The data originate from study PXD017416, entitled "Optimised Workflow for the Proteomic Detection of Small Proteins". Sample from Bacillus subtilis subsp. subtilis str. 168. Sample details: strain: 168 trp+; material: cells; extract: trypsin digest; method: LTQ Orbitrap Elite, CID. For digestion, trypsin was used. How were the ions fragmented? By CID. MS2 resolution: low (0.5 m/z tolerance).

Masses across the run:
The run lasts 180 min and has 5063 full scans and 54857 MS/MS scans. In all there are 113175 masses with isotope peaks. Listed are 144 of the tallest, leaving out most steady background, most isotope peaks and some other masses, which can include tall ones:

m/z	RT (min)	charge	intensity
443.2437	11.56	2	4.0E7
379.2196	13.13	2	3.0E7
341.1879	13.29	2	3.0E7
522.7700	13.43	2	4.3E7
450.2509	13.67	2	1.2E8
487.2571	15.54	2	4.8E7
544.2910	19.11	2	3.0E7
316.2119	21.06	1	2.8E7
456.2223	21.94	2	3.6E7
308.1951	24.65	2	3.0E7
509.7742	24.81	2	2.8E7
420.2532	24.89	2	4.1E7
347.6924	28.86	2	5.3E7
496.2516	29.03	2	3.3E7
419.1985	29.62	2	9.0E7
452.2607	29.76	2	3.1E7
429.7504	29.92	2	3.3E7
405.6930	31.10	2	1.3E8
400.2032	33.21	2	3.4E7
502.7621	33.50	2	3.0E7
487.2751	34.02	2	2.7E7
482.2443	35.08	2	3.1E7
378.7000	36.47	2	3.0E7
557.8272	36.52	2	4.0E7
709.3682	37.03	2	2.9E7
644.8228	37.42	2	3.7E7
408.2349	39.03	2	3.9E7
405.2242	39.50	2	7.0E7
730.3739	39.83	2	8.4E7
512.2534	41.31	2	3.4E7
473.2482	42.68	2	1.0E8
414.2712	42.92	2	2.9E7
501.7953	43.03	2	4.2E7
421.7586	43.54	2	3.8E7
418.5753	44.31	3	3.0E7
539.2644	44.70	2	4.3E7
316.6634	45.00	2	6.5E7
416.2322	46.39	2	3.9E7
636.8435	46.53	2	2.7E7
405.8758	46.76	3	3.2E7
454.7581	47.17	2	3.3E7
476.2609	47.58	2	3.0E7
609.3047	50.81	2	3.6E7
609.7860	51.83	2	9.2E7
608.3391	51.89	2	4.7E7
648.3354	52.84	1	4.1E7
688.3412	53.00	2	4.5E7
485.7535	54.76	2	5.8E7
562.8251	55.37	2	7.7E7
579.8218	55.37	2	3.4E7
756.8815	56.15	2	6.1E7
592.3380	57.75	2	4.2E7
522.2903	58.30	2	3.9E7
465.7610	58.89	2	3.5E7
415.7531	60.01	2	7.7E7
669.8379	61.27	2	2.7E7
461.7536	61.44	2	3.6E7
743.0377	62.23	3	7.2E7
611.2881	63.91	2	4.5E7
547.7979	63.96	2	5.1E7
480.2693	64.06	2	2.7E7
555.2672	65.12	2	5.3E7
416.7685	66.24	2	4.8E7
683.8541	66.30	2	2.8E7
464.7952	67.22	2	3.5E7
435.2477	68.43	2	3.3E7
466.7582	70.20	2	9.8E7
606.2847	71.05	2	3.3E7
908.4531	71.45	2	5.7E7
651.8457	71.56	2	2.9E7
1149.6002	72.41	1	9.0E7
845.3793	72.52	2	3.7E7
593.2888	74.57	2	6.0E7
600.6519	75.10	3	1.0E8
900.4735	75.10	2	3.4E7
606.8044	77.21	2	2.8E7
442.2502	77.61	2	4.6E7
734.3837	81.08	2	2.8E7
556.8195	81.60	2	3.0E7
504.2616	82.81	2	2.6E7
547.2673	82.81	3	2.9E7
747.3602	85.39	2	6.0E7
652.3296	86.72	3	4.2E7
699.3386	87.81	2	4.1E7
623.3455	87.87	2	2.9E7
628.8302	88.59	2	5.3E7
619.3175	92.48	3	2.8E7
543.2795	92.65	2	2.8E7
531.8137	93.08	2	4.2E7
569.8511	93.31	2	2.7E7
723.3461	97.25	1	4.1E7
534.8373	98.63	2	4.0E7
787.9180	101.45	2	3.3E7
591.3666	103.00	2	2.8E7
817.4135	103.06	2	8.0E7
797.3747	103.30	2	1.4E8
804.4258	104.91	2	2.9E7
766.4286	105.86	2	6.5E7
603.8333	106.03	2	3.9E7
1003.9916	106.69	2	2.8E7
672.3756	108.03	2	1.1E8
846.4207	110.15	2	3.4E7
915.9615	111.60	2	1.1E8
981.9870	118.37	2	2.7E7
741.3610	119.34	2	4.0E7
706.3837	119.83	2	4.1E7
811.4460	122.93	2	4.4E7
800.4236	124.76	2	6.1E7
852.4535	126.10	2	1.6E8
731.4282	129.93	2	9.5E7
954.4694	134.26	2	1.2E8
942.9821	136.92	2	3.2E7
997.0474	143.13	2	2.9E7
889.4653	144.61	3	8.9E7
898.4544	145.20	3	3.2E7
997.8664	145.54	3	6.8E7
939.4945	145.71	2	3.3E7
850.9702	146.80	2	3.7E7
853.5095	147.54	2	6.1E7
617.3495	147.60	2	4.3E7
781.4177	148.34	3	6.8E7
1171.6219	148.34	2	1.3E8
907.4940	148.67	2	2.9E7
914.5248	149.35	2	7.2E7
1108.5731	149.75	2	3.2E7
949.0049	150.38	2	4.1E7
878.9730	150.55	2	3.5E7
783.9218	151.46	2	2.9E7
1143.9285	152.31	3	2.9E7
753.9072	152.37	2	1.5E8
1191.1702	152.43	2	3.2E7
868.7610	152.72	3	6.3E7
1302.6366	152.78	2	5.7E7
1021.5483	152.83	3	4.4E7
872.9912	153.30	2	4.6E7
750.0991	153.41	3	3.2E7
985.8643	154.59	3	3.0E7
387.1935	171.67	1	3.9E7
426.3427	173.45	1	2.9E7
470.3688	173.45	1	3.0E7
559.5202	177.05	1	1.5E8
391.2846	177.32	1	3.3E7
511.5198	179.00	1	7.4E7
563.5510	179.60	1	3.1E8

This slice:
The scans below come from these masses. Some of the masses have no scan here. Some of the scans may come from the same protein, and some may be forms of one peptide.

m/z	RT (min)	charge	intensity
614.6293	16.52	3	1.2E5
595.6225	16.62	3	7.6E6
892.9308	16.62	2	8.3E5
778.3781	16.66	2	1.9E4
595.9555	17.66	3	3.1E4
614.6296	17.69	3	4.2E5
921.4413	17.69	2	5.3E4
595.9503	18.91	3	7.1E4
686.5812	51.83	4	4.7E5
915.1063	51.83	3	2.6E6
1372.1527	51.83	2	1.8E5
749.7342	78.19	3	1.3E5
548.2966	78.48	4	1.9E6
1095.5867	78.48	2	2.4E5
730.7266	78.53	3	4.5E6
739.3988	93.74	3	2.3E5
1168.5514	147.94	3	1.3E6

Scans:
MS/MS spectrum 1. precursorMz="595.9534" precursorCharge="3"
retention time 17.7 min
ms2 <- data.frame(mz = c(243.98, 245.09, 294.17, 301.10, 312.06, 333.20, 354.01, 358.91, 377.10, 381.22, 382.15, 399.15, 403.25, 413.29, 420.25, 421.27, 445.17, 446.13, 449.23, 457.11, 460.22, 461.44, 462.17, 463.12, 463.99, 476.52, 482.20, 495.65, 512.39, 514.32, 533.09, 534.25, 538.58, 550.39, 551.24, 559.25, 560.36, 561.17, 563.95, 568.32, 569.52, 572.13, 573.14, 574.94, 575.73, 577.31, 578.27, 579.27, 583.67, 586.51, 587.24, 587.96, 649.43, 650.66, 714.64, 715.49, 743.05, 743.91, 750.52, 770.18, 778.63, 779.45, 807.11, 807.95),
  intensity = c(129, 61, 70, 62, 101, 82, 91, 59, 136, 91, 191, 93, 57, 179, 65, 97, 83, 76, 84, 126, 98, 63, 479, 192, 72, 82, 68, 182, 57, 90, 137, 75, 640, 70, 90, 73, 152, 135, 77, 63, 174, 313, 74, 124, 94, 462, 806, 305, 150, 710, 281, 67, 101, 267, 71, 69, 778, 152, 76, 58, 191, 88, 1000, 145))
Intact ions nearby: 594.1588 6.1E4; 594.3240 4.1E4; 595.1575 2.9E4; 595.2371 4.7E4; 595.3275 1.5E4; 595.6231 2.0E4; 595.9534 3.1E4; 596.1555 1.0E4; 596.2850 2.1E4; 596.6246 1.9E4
Peak labels:
y4	514.32
y10++	586.51
y11++ +Q	650.66
y12++ +Q	714.64
y13++ +G	743.05
y14++ +A	778.63
y15++ +G	807.11
y15+++	538.58
y16+++ +T	572.13
b4	301.10
y3-H2O	399.15
Peptide call: ATGAGQQDQAEVDPNKR isolated at M+1 (15%); alternatively ATGAGQQ(deam)DQAEVDPNKR (10%); alternatively ATGAGQQDQ(deam)AEVDPNKR (10%); alternatively ATGAGQ(deam)QDQAEVDPNKR (5%)
Protein: Dihydrolipoyllysine-residue acetyltransferase component of pyruvate dehydrogenase complex (pdhC, P21883), if the peptide is right

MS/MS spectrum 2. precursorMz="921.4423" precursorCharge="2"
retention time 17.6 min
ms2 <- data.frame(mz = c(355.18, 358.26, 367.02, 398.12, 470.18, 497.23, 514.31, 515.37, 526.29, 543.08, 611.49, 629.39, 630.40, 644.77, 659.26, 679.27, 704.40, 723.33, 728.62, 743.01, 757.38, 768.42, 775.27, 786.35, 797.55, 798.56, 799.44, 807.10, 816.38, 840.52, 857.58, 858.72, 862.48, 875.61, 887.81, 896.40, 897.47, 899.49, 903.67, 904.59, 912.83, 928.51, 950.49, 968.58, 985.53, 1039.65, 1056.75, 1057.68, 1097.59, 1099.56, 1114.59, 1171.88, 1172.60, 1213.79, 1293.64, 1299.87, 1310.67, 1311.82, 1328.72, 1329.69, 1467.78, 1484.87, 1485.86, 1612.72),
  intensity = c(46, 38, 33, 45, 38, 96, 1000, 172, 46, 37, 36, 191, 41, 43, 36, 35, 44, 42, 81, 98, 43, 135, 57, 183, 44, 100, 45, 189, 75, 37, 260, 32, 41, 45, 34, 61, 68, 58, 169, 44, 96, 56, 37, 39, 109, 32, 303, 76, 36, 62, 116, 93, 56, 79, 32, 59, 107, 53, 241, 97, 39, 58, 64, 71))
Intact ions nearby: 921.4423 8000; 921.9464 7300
Peak labels:
y4	514.31
y5 +D	629.39
y6 +V	728.62
y7 +E	857.58
y8 +A	928.51
y9 +Q	1056.75
y10 +D	1171.88
y11 +Q	1299.87
y13 +GQ	1484.87
y13++	743.01
y15++ +GA	807.10
b4	358.26
b8	786.35
b10 +QA	985.53
b11 +E	1114.59
b12 +V	1213.79
b13 +D	1328.72
y5-H2O	611.49
y7-NH3	840.52
y9-NH3	1039.65
y13-NH3	1467.78
b6-NH3	526.29
b8-H2O	768.42
b9-H2O	896.40
b9-NH3	897.47
b10-NH3	968.58
b11-NH3	1097.59
b13-H2O	1310.67
prec-H2O++	912.83
y5 M+1	630.40
y7 M+1	858.72
y9 M+1	1057.68
b13-H2O M+1	1311.82
b13 M+1	1329.69
y13 M+1	1485.86
Peptide call: (cam)-ATGAGQQDQAEVDPNKR (65%)
Protein: Dihydrolipoyllysine-residue acetyltransferase component of pyruvate dehydrogenase complex (pdhC, P21883), if the peptide is right

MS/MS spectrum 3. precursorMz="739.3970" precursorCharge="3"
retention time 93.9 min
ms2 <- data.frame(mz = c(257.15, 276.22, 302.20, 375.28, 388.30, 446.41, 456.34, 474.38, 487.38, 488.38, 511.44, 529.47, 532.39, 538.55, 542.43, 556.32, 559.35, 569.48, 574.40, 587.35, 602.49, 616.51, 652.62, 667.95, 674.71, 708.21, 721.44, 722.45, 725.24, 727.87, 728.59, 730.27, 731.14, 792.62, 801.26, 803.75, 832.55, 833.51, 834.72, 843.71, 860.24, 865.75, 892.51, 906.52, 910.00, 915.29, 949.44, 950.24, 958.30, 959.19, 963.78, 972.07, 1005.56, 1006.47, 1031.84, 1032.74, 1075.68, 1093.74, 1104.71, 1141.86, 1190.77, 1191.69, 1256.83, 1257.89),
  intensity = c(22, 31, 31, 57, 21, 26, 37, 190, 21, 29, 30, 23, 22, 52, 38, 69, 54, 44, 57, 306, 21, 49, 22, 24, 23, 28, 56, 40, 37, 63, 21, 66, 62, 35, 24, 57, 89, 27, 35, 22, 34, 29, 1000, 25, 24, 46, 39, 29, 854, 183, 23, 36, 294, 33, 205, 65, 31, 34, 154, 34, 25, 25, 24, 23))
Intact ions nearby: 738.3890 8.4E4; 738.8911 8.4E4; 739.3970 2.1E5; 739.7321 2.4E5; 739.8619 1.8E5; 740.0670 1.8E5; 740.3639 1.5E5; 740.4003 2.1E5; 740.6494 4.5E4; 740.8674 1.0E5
Peak labels:
y3 +IQK	388.30
y4 +V	487.38
y5 +E	616.51
y7 +TD	832.55
y9 +DK	1075.68
y9++	538.55
y10 +D	1190.77
y11++ +I	652.62
y15++	860.24
y17++ +PV	958.30
y18++ +F	1031.84
b2 +(+26)-KF	302.20
b10	1141.86
b11 +D	1256.83
b15++	865.75
b16++ +V	915.29
y7 M+1	833.51
b11 M+1	1257.89
Peptide call: (+26)-KFPVLNTSIDDKTDEVIQK (85%)
Protein: Dihydrolipoyllysine-residue acetyltransferase component of pyruvate dehydrogenase complex (pdhC, P21883)

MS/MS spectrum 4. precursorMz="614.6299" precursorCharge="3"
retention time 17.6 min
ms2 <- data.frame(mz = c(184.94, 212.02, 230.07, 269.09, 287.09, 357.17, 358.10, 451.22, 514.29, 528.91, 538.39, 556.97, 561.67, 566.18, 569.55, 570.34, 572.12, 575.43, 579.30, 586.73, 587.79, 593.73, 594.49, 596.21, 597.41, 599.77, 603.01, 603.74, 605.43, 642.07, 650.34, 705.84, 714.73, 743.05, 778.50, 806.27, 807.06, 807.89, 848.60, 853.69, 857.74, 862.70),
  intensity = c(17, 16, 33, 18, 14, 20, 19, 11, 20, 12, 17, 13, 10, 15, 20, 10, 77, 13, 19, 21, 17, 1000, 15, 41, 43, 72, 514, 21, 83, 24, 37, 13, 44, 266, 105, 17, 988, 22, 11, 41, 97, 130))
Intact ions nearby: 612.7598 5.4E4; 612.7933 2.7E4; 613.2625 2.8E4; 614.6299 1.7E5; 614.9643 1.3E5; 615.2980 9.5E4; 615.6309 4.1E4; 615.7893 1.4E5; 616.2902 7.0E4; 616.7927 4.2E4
Peak labels:
y10++	586.73
y11++ +Q	650.34
y12++ +Q	714.73
y13++ +G	743.05
y14++ +A	778.50
y15++ +G	807.06
y16++ +T	857.74
y16+++	572.12
b2 +(cam)-AT	230.07
Peptide call: (cam)-ATGAGQQDQAEVDPNKR (70%)
Protein: Dihydrolipoyllysine-residue acetyltransferase component of pyruvate dehydrogenase complex (pdhC, P21883), if the peptide is right

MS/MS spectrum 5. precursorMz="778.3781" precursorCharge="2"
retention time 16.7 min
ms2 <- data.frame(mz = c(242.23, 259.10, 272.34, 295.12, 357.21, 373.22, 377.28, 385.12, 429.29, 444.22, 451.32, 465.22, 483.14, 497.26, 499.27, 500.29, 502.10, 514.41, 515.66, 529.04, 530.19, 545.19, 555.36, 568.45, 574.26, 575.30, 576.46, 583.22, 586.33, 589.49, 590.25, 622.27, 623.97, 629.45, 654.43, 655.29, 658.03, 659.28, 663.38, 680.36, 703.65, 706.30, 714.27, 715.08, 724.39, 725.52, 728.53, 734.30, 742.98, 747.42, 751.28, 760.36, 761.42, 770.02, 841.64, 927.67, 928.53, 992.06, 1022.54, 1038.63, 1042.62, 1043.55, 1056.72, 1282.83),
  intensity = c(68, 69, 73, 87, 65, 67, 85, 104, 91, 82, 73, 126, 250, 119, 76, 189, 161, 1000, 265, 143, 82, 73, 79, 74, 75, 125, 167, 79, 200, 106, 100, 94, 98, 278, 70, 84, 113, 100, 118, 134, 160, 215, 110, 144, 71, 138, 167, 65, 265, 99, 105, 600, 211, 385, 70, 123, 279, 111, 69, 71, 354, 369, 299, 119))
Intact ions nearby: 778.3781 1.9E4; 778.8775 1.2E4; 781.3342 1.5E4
Peak labels:
y4	514.41
y5 +D	629.45
y6 +V	728.53
y7++ +E	429.29
y8 +A	928.53
y9 +Q	1056.72
y9++	529.04
y10++ +D	586.33
y13++ +GQQ	742.98
b5	500.29
b10	1042.62
y9-H2O	1038.63
a4	357.21
Peptide call: AGQQDQAEVDPNKR (99%)
Protein: Dihydrolipoyllysine-residue acetyltransferase component of pyruvate dehydrogenase complex (pdhC, P21883)

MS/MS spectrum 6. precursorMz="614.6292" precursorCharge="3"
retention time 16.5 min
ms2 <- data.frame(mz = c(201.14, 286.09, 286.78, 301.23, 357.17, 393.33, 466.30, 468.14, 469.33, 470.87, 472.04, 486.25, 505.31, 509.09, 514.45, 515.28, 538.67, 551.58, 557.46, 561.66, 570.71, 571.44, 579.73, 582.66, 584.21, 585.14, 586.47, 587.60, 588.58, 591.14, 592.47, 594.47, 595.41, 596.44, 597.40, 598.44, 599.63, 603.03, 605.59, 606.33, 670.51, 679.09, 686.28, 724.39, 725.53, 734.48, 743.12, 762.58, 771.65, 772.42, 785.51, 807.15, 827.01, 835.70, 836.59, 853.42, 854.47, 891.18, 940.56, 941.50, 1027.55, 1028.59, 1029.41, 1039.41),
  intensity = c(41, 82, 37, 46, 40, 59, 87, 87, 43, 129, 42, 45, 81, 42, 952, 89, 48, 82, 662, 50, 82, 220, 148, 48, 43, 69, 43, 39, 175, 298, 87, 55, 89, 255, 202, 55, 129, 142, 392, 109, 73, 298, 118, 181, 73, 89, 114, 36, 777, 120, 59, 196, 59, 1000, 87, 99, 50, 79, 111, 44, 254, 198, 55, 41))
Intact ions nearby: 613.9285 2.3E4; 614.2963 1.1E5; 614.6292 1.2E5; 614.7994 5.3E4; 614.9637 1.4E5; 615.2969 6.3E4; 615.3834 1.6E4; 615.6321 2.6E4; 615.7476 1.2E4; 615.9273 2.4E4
Peak labels:
y4	571.44
y4++	286.09
y5 +D	686.28
y6 +V	785.51
y6++	393.33
y9++ +QAE	557.46
y11++ +QD	679.09
y12++ +Q	743.12
y13++ +G	771.65
y14++ +A	807.15
y15++ +G	835.70
y16+++ +T	591.14
b4	301.23
b6 +GQ	486.25
b6-H2O	468.14
b11-H2O	1039.41
Peptide call: ATGAGQQDQAEVDPNK(cam)R (40%); alternatively ATGAGQQDQAEVD(cam)PNKR (30%)
Protein: Dihydrolipoyllysine-residue acetyltransferase component of pyruvate dehydrogenase complex (pdhC, P21883), if the peptide is right

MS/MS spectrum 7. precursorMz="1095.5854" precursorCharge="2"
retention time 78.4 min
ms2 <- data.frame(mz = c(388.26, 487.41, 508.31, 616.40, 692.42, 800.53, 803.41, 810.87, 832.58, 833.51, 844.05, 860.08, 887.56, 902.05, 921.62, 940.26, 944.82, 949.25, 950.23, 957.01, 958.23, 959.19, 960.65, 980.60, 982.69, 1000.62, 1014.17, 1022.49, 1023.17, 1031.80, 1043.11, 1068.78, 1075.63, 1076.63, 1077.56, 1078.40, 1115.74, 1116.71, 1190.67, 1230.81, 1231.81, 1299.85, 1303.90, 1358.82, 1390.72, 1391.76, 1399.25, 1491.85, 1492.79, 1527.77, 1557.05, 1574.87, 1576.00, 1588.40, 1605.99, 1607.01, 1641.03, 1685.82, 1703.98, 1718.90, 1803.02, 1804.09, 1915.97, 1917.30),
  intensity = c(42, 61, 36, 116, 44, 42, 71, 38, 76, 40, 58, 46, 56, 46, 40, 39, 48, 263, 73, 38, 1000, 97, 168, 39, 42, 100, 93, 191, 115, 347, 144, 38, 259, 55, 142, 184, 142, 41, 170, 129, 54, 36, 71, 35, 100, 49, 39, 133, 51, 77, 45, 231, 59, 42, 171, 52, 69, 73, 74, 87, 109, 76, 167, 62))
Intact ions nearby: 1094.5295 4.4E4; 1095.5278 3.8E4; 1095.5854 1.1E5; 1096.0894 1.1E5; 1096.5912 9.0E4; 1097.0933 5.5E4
Against scan 3, the neutral mass is about 26.01 Da lighter. Recurring here: that scan's y4, y5, y7, y9, y10, y15++, y17++ and y18++. Shifted by that mass, divided by the ion's charge: that scan's b10 to 1115.74, b11 to 1230.81, b16++ to 902.05.
Peak labels:
y3 +IQK	388.26
y4 +V	487.41
y5 +E	616.40
y7 +TD	832.58
y8 +K	960.65
y9 +D	1075.63
y10 +D	1190.67
y12 +SI	1390.72
y13 +T	1491.85
y14 +N	1605.99
y14++	803.41
y15 +L	1718.90
y15++	860.08
y17++ +PV	958.23
y18++ +F	1031.80
b7	800.53
b8 +S	887.56
b9 +I	1000.62
b10 +D	1115.74
b11 +D	1230.81
b12 +K	1358.82
b14 +TD	1574.87
b15 +E	1703.98
b16 +V	1803.02
b16++	902.05
b17 +I	1915.97
y17-H2O++	949.25
b9-H2O	982.69
b15-H2O	1685.82
b18++ or y18-H2O++	1022.49
y7 M+1	833.51
y9 M+1	1076.63
b10 M+1	1116.71
b11 M+1	1231.81
y12 M+1	1391.76
y13 M+1	1492.79
b14 M+1	1576.00
y14 M+1	1607.01
b16 M+1	1804.09
Peptide call: KFPVLNTSIDDKTDEVIQK (99%)
Protein: Dihydrolipoyllysine-residue acetyltransferase component of pyruvate dehydrogenase complex (pdhC, P21883)

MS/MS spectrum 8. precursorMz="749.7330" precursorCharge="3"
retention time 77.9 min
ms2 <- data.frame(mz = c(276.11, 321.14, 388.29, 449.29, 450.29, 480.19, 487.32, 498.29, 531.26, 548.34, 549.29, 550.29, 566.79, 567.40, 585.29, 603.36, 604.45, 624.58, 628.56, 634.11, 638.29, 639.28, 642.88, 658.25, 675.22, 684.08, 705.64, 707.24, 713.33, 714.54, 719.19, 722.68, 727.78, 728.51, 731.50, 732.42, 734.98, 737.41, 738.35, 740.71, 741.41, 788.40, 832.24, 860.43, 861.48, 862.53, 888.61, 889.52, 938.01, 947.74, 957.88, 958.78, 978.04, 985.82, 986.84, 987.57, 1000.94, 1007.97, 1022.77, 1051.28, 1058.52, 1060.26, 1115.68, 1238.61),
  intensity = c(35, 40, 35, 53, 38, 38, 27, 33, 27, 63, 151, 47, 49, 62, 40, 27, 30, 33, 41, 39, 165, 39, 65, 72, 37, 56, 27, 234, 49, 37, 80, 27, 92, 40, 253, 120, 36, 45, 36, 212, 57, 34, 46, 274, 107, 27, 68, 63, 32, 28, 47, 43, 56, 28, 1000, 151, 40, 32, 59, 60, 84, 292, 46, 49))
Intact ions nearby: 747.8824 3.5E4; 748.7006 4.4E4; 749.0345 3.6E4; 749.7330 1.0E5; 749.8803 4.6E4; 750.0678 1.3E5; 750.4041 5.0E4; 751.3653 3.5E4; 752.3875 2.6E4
Peak labels:
y3 +IQK	388.29
y4 +V	487.32
y6 +DE(cam)	788.40
y9++ +DKT	566.79
y15++	888.61
y16++ +V	938.01
y18++ +FP	1060.26
y18+++	707.24
b2 +KF	276.11
b5 +PVL	585.29
b10	1115.68
b10-H2O++ or y14-H2O+++	549.29
y17++ or b17++	986.84
Peptide call: KFPVLNTSIDDKTDE(cam)VIQK (30%); alternatively KFPVLNTSIDDKTD(cam)EVIQK (30%); alternatively KFPVLNTSIDD(cam)KTDEVIQK (5%); alternatively KFPVLNTSIDDK(cam)TDEVIQK (5%)
Protein: Dihydrolipoyllysine-residue acetyltransferase component of pyruvate dehydrogenase complex (pdhC, P21883), if the peptide is right

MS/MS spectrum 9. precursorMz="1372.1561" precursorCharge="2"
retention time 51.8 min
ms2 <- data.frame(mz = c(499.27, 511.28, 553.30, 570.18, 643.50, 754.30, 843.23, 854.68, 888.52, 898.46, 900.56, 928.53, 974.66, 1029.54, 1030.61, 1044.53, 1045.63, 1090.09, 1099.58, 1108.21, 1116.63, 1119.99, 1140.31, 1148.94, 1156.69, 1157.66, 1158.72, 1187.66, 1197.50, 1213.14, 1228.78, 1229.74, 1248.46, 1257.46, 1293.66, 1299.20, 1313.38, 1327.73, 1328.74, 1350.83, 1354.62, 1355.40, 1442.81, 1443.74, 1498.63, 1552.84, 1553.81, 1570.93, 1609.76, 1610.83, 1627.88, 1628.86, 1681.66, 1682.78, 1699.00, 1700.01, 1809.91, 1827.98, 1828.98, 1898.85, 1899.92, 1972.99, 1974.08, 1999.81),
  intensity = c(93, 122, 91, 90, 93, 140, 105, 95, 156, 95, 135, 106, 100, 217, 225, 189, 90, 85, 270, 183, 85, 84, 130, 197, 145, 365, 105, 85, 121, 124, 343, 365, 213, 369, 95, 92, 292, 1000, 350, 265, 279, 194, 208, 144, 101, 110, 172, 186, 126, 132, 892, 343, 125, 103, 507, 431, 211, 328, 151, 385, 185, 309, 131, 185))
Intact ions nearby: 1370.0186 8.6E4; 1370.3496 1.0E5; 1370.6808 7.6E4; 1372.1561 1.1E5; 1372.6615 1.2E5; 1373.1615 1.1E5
Peak labels:
y6	643.50
y8 +EQ	900.56
y9 +E	1029.54
y10 +K	1157.66
y11 +A	1228.78
y12 +V	1327.73
y13 +D	1442.81
y14 +Q	1570.93
y15 +G	1627.88
y16 +A	1699.00
y17 +E	1827.98
y18 +A	1898.85
y21++ +QST	1108.21
y24++ +AQV	1257.46
b11	1116.63
b19	1972.99
b25++	1299.20
y14-H2O	1552.84
y14-NH3	1553.81
y17-H2O	1809.91
b5-H2O	511.28
b9-H2O	898.46
b11-NH3	1099.58
b12-NH3	1156.69
a9	888.52
y10 M+1	1158.72
y12 M+1	1328.74
y13 M+1	1443.74
y15 M+1	1628.86
y16 M+1	1700.01
y17 M+1	1828.98
y18 M+1	1899.92
b19 M+1	1974.08
Peptide call: TEAQVQSTAEAGQDVAKEEQAQEPAK (99%)
Protein: Dihydrolipoyllysine-residue acetyltransferase component of pyruvate dehydrogenase complex (pdhC, P21883)

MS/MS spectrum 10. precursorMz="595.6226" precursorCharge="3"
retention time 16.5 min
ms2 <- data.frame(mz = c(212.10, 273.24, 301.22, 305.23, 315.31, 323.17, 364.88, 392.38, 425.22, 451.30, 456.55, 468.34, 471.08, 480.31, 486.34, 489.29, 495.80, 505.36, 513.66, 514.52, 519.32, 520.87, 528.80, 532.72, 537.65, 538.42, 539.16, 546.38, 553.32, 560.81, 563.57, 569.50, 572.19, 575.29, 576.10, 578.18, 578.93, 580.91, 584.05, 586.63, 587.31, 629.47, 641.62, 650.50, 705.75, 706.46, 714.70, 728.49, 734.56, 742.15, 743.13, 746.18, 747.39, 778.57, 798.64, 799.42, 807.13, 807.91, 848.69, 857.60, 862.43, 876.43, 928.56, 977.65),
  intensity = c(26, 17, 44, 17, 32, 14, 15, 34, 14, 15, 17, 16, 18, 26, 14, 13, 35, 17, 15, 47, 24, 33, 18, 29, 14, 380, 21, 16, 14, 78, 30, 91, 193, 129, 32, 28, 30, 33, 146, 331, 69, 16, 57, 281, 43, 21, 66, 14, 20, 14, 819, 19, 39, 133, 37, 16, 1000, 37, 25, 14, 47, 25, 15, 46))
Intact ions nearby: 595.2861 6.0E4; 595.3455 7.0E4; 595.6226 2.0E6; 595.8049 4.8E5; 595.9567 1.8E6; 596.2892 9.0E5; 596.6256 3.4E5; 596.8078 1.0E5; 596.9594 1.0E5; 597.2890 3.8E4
Peak labels:
y5++	315.31
y10++	586.63
y11++ +Q	650.50
y13++ +GQ	743.13
y14++ +A	778.57
y15++ +G	807.13
y15+++	538.42
y16+++ +T	572.19
b4	301.22
b12++	578.93
b3-H2O	212.10
Peptide call: ATGAGQQDQAEVDPNKR (99%)
Protein: Dihydrolipoyllysine-residue acetyltransferase component of pyruvate dehydrogenase complex (pdhC, P21883)

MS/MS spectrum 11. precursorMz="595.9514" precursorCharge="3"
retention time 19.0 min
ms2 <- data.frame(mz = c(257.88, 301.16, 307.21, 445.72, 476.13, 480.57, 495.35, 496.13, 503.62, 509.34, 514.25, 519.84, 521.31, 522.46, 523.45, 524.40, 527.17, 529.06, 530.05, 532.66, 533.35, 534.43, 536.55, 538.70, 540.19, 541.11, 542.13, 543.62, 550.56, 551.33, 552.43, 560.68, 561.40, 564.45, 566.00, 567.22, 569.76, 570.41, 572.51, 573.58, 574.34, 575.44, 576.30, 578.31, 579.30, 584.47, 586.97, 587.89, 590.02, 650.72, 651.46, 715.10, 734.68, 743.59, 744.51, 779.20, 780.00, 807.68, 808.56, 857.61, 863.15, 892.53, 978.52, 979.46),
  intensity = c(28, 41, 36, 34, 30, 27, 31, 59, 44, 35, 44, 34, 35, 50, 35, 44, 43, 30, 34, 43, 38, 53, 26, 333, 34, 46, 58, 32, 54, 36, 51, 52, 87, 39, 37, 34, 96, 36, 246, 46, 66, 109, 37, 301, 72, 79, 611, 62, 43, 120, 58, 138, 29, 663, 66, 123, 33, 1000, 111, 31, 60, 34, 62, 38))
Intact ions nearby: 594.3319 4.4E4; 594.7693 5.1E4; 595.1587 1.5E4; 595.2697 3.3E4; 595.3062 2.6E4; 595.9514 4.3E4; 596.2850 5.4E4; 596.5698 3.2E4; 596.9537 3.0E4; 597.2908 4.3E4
Against scan 10, the neutral mass is about 0.99 Da heavier. Recurring here: that scan's b4, y10++, y11++, y13++, y15+++ and y16+++.
Peak labels:
y4	514.25
y10++	586.97
y11++ +Q	650.72
y12++ +Q	715.10
y13++ +G	743.59
y14++ +A	779.20
y15++ +G	807.68
y15+++	538.70
y16+++ +T	572.51
b4	301.16
Peptide call: ATGAGQQDQ(deam)AEVDPNKR (70%); alternatively ATGAGQQ(deam)DQAEVDPNKR (15%); alternatively ATGAGQ(deam)QDQAEVDPNKR (5%)
Protein: Dihydrolipoyllysine-residue acetyltransferase component of pyruvate dehydrogenase complex (pdhC, P21883)

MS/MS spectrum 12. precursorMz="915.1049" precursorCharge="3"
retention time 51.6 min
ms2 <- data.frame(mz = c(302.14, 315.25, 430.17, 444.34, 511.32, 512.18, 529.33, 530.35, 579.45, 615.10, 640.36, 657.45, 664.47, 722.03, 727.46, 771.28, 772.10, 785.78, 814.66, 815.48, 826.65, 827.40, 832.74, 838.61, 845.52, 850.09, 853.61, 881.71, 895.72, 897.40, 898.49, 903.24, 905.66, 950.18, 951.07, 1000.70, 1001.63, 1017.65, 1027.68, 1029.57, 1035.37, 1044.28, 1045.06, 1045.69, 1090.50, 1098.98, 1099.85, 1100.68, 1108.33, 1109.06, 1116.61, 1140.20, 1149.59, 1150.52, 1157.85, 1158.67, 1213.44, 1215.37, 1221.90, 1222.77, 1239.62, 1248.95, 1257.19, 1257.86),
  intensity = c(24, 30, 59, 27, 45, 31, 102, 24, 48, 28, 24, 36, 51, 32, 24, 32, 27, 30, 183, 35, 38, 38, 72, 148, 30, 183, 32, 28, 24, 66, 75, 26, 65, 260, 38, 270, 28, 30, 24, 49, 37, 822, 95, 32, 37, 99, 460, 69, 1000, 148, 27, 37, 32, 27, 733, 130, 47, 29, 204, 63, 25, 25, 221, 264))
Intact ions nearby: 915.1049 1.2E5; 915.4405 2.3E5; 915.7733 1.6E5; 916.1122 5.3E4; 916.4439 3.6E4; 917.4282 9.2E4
The same neutral mass as scan 9, in a different charge state and at about the same time. Shared peaks include that scan's b11, y9, y21++ and y24++.
Peak labels:
y3 +PAK	315.25
y4 +E	444.34
y7 +QAQ	771.28
y9 +EE	1029.57
y13++	722.03
y15++ +GQ	814.66
y16++ +A	850.09
y18++ +AE	950.18
y19++ +T	1000.70
y20++ +S	1044.28
y21++ +Q	1108.33
y22++ +V	1157.85
y23++ +Q	1221.90
y24++ +A	1257.19
y24+++	838.61
b3 +TEA	302.14
b4 +Q	430.17
b5 +V	529.33
b6 +Q	657.45
b8 +ST	845.52
b10 +AE	1045.69
b11 +A	1116.61
y21-H2O++	1098.98
b5-H2O	511.32
b6-NH3	640.36
b8-H2O	827.40
b9-H2O	898.49
b5 M+1	530.35
Peptide call: TEAQVQSTAEAGQDVAKEEQAQEPAK (99%)
Protein: Dihydrolipoyllysine-residue acetyltransferase component of pyruvate dehydrogenase complex (pdhC, P21883)

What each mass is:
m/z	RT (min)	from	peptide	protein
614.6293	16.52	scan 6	ATGAGQQDQAEVDPNK(cam)R (only a guess)	pdhC, if the peptide is right
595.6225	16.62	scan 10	ATGAGQQDQAEVDPNKR	pdhC
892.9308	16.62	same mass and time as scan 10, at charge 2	ATGAGQQDQAEVDPNKR	pdhC
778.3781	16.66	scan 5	AGQQDQAEVDPNKR	pdhC
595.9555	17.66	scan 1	ATGAGQQDQAEVDPNKR isolated at M+1 (only a guess)	pdhC, if the peptide is right
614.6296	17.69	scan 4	(cam)-ATGAGQQDQAEVDPNKR (uncertain)	pdhC, if the peptide is right
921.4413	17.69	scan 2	(cam)-ATGAGQQDQAEVDPNKR (uncertain)	pdhC, if the peptide is right
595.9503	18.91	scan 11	ATGAGQQDQ(deam)AEVDPNKR (site uncertain)	pdhC
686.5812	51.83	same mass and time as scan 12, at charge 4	TEAQVQSTAEAGQDVAKEEQAQEPAK	pdhC
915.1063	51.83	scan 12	TEAQVQSTAEAGQDVAKEEQAQEPAK	pdhC
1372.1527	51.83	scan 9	TEAQVQSTAEAGQDVAKEEQAQEPAK	pdhC
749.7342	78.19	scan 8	KFPVLNTSIDDKTDE(cam)VIQK (only a guess)	pdhC, if the peptide is right
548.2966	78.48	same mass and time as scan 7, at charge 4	KFPVLNTSIDDKTDEVIQK	pdhC
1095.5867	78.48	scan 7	KFPVLNTSIDDKTDEVIQK	pdhC
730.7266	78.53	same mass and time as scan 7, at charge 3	KFPVLNTSIDDKTDEVIQK	pdhC
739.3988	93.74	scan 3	(+26)-KFPVLNTSIDDKTDEVIQK	pdhC
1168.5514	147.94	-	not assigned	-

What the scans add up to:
- Scans 3, 5, 7, 9, 10, 11 and 12: 4 peptides of Dihydrolipoyllysine-residue acetyltransferase component of pyruvate dehydrogenase complex (pdhC, P21883). These scans cover residues 97-139 and 283-301 of its 442 residues. Scans 1, 2, 4, 6 and 8 may belong here too.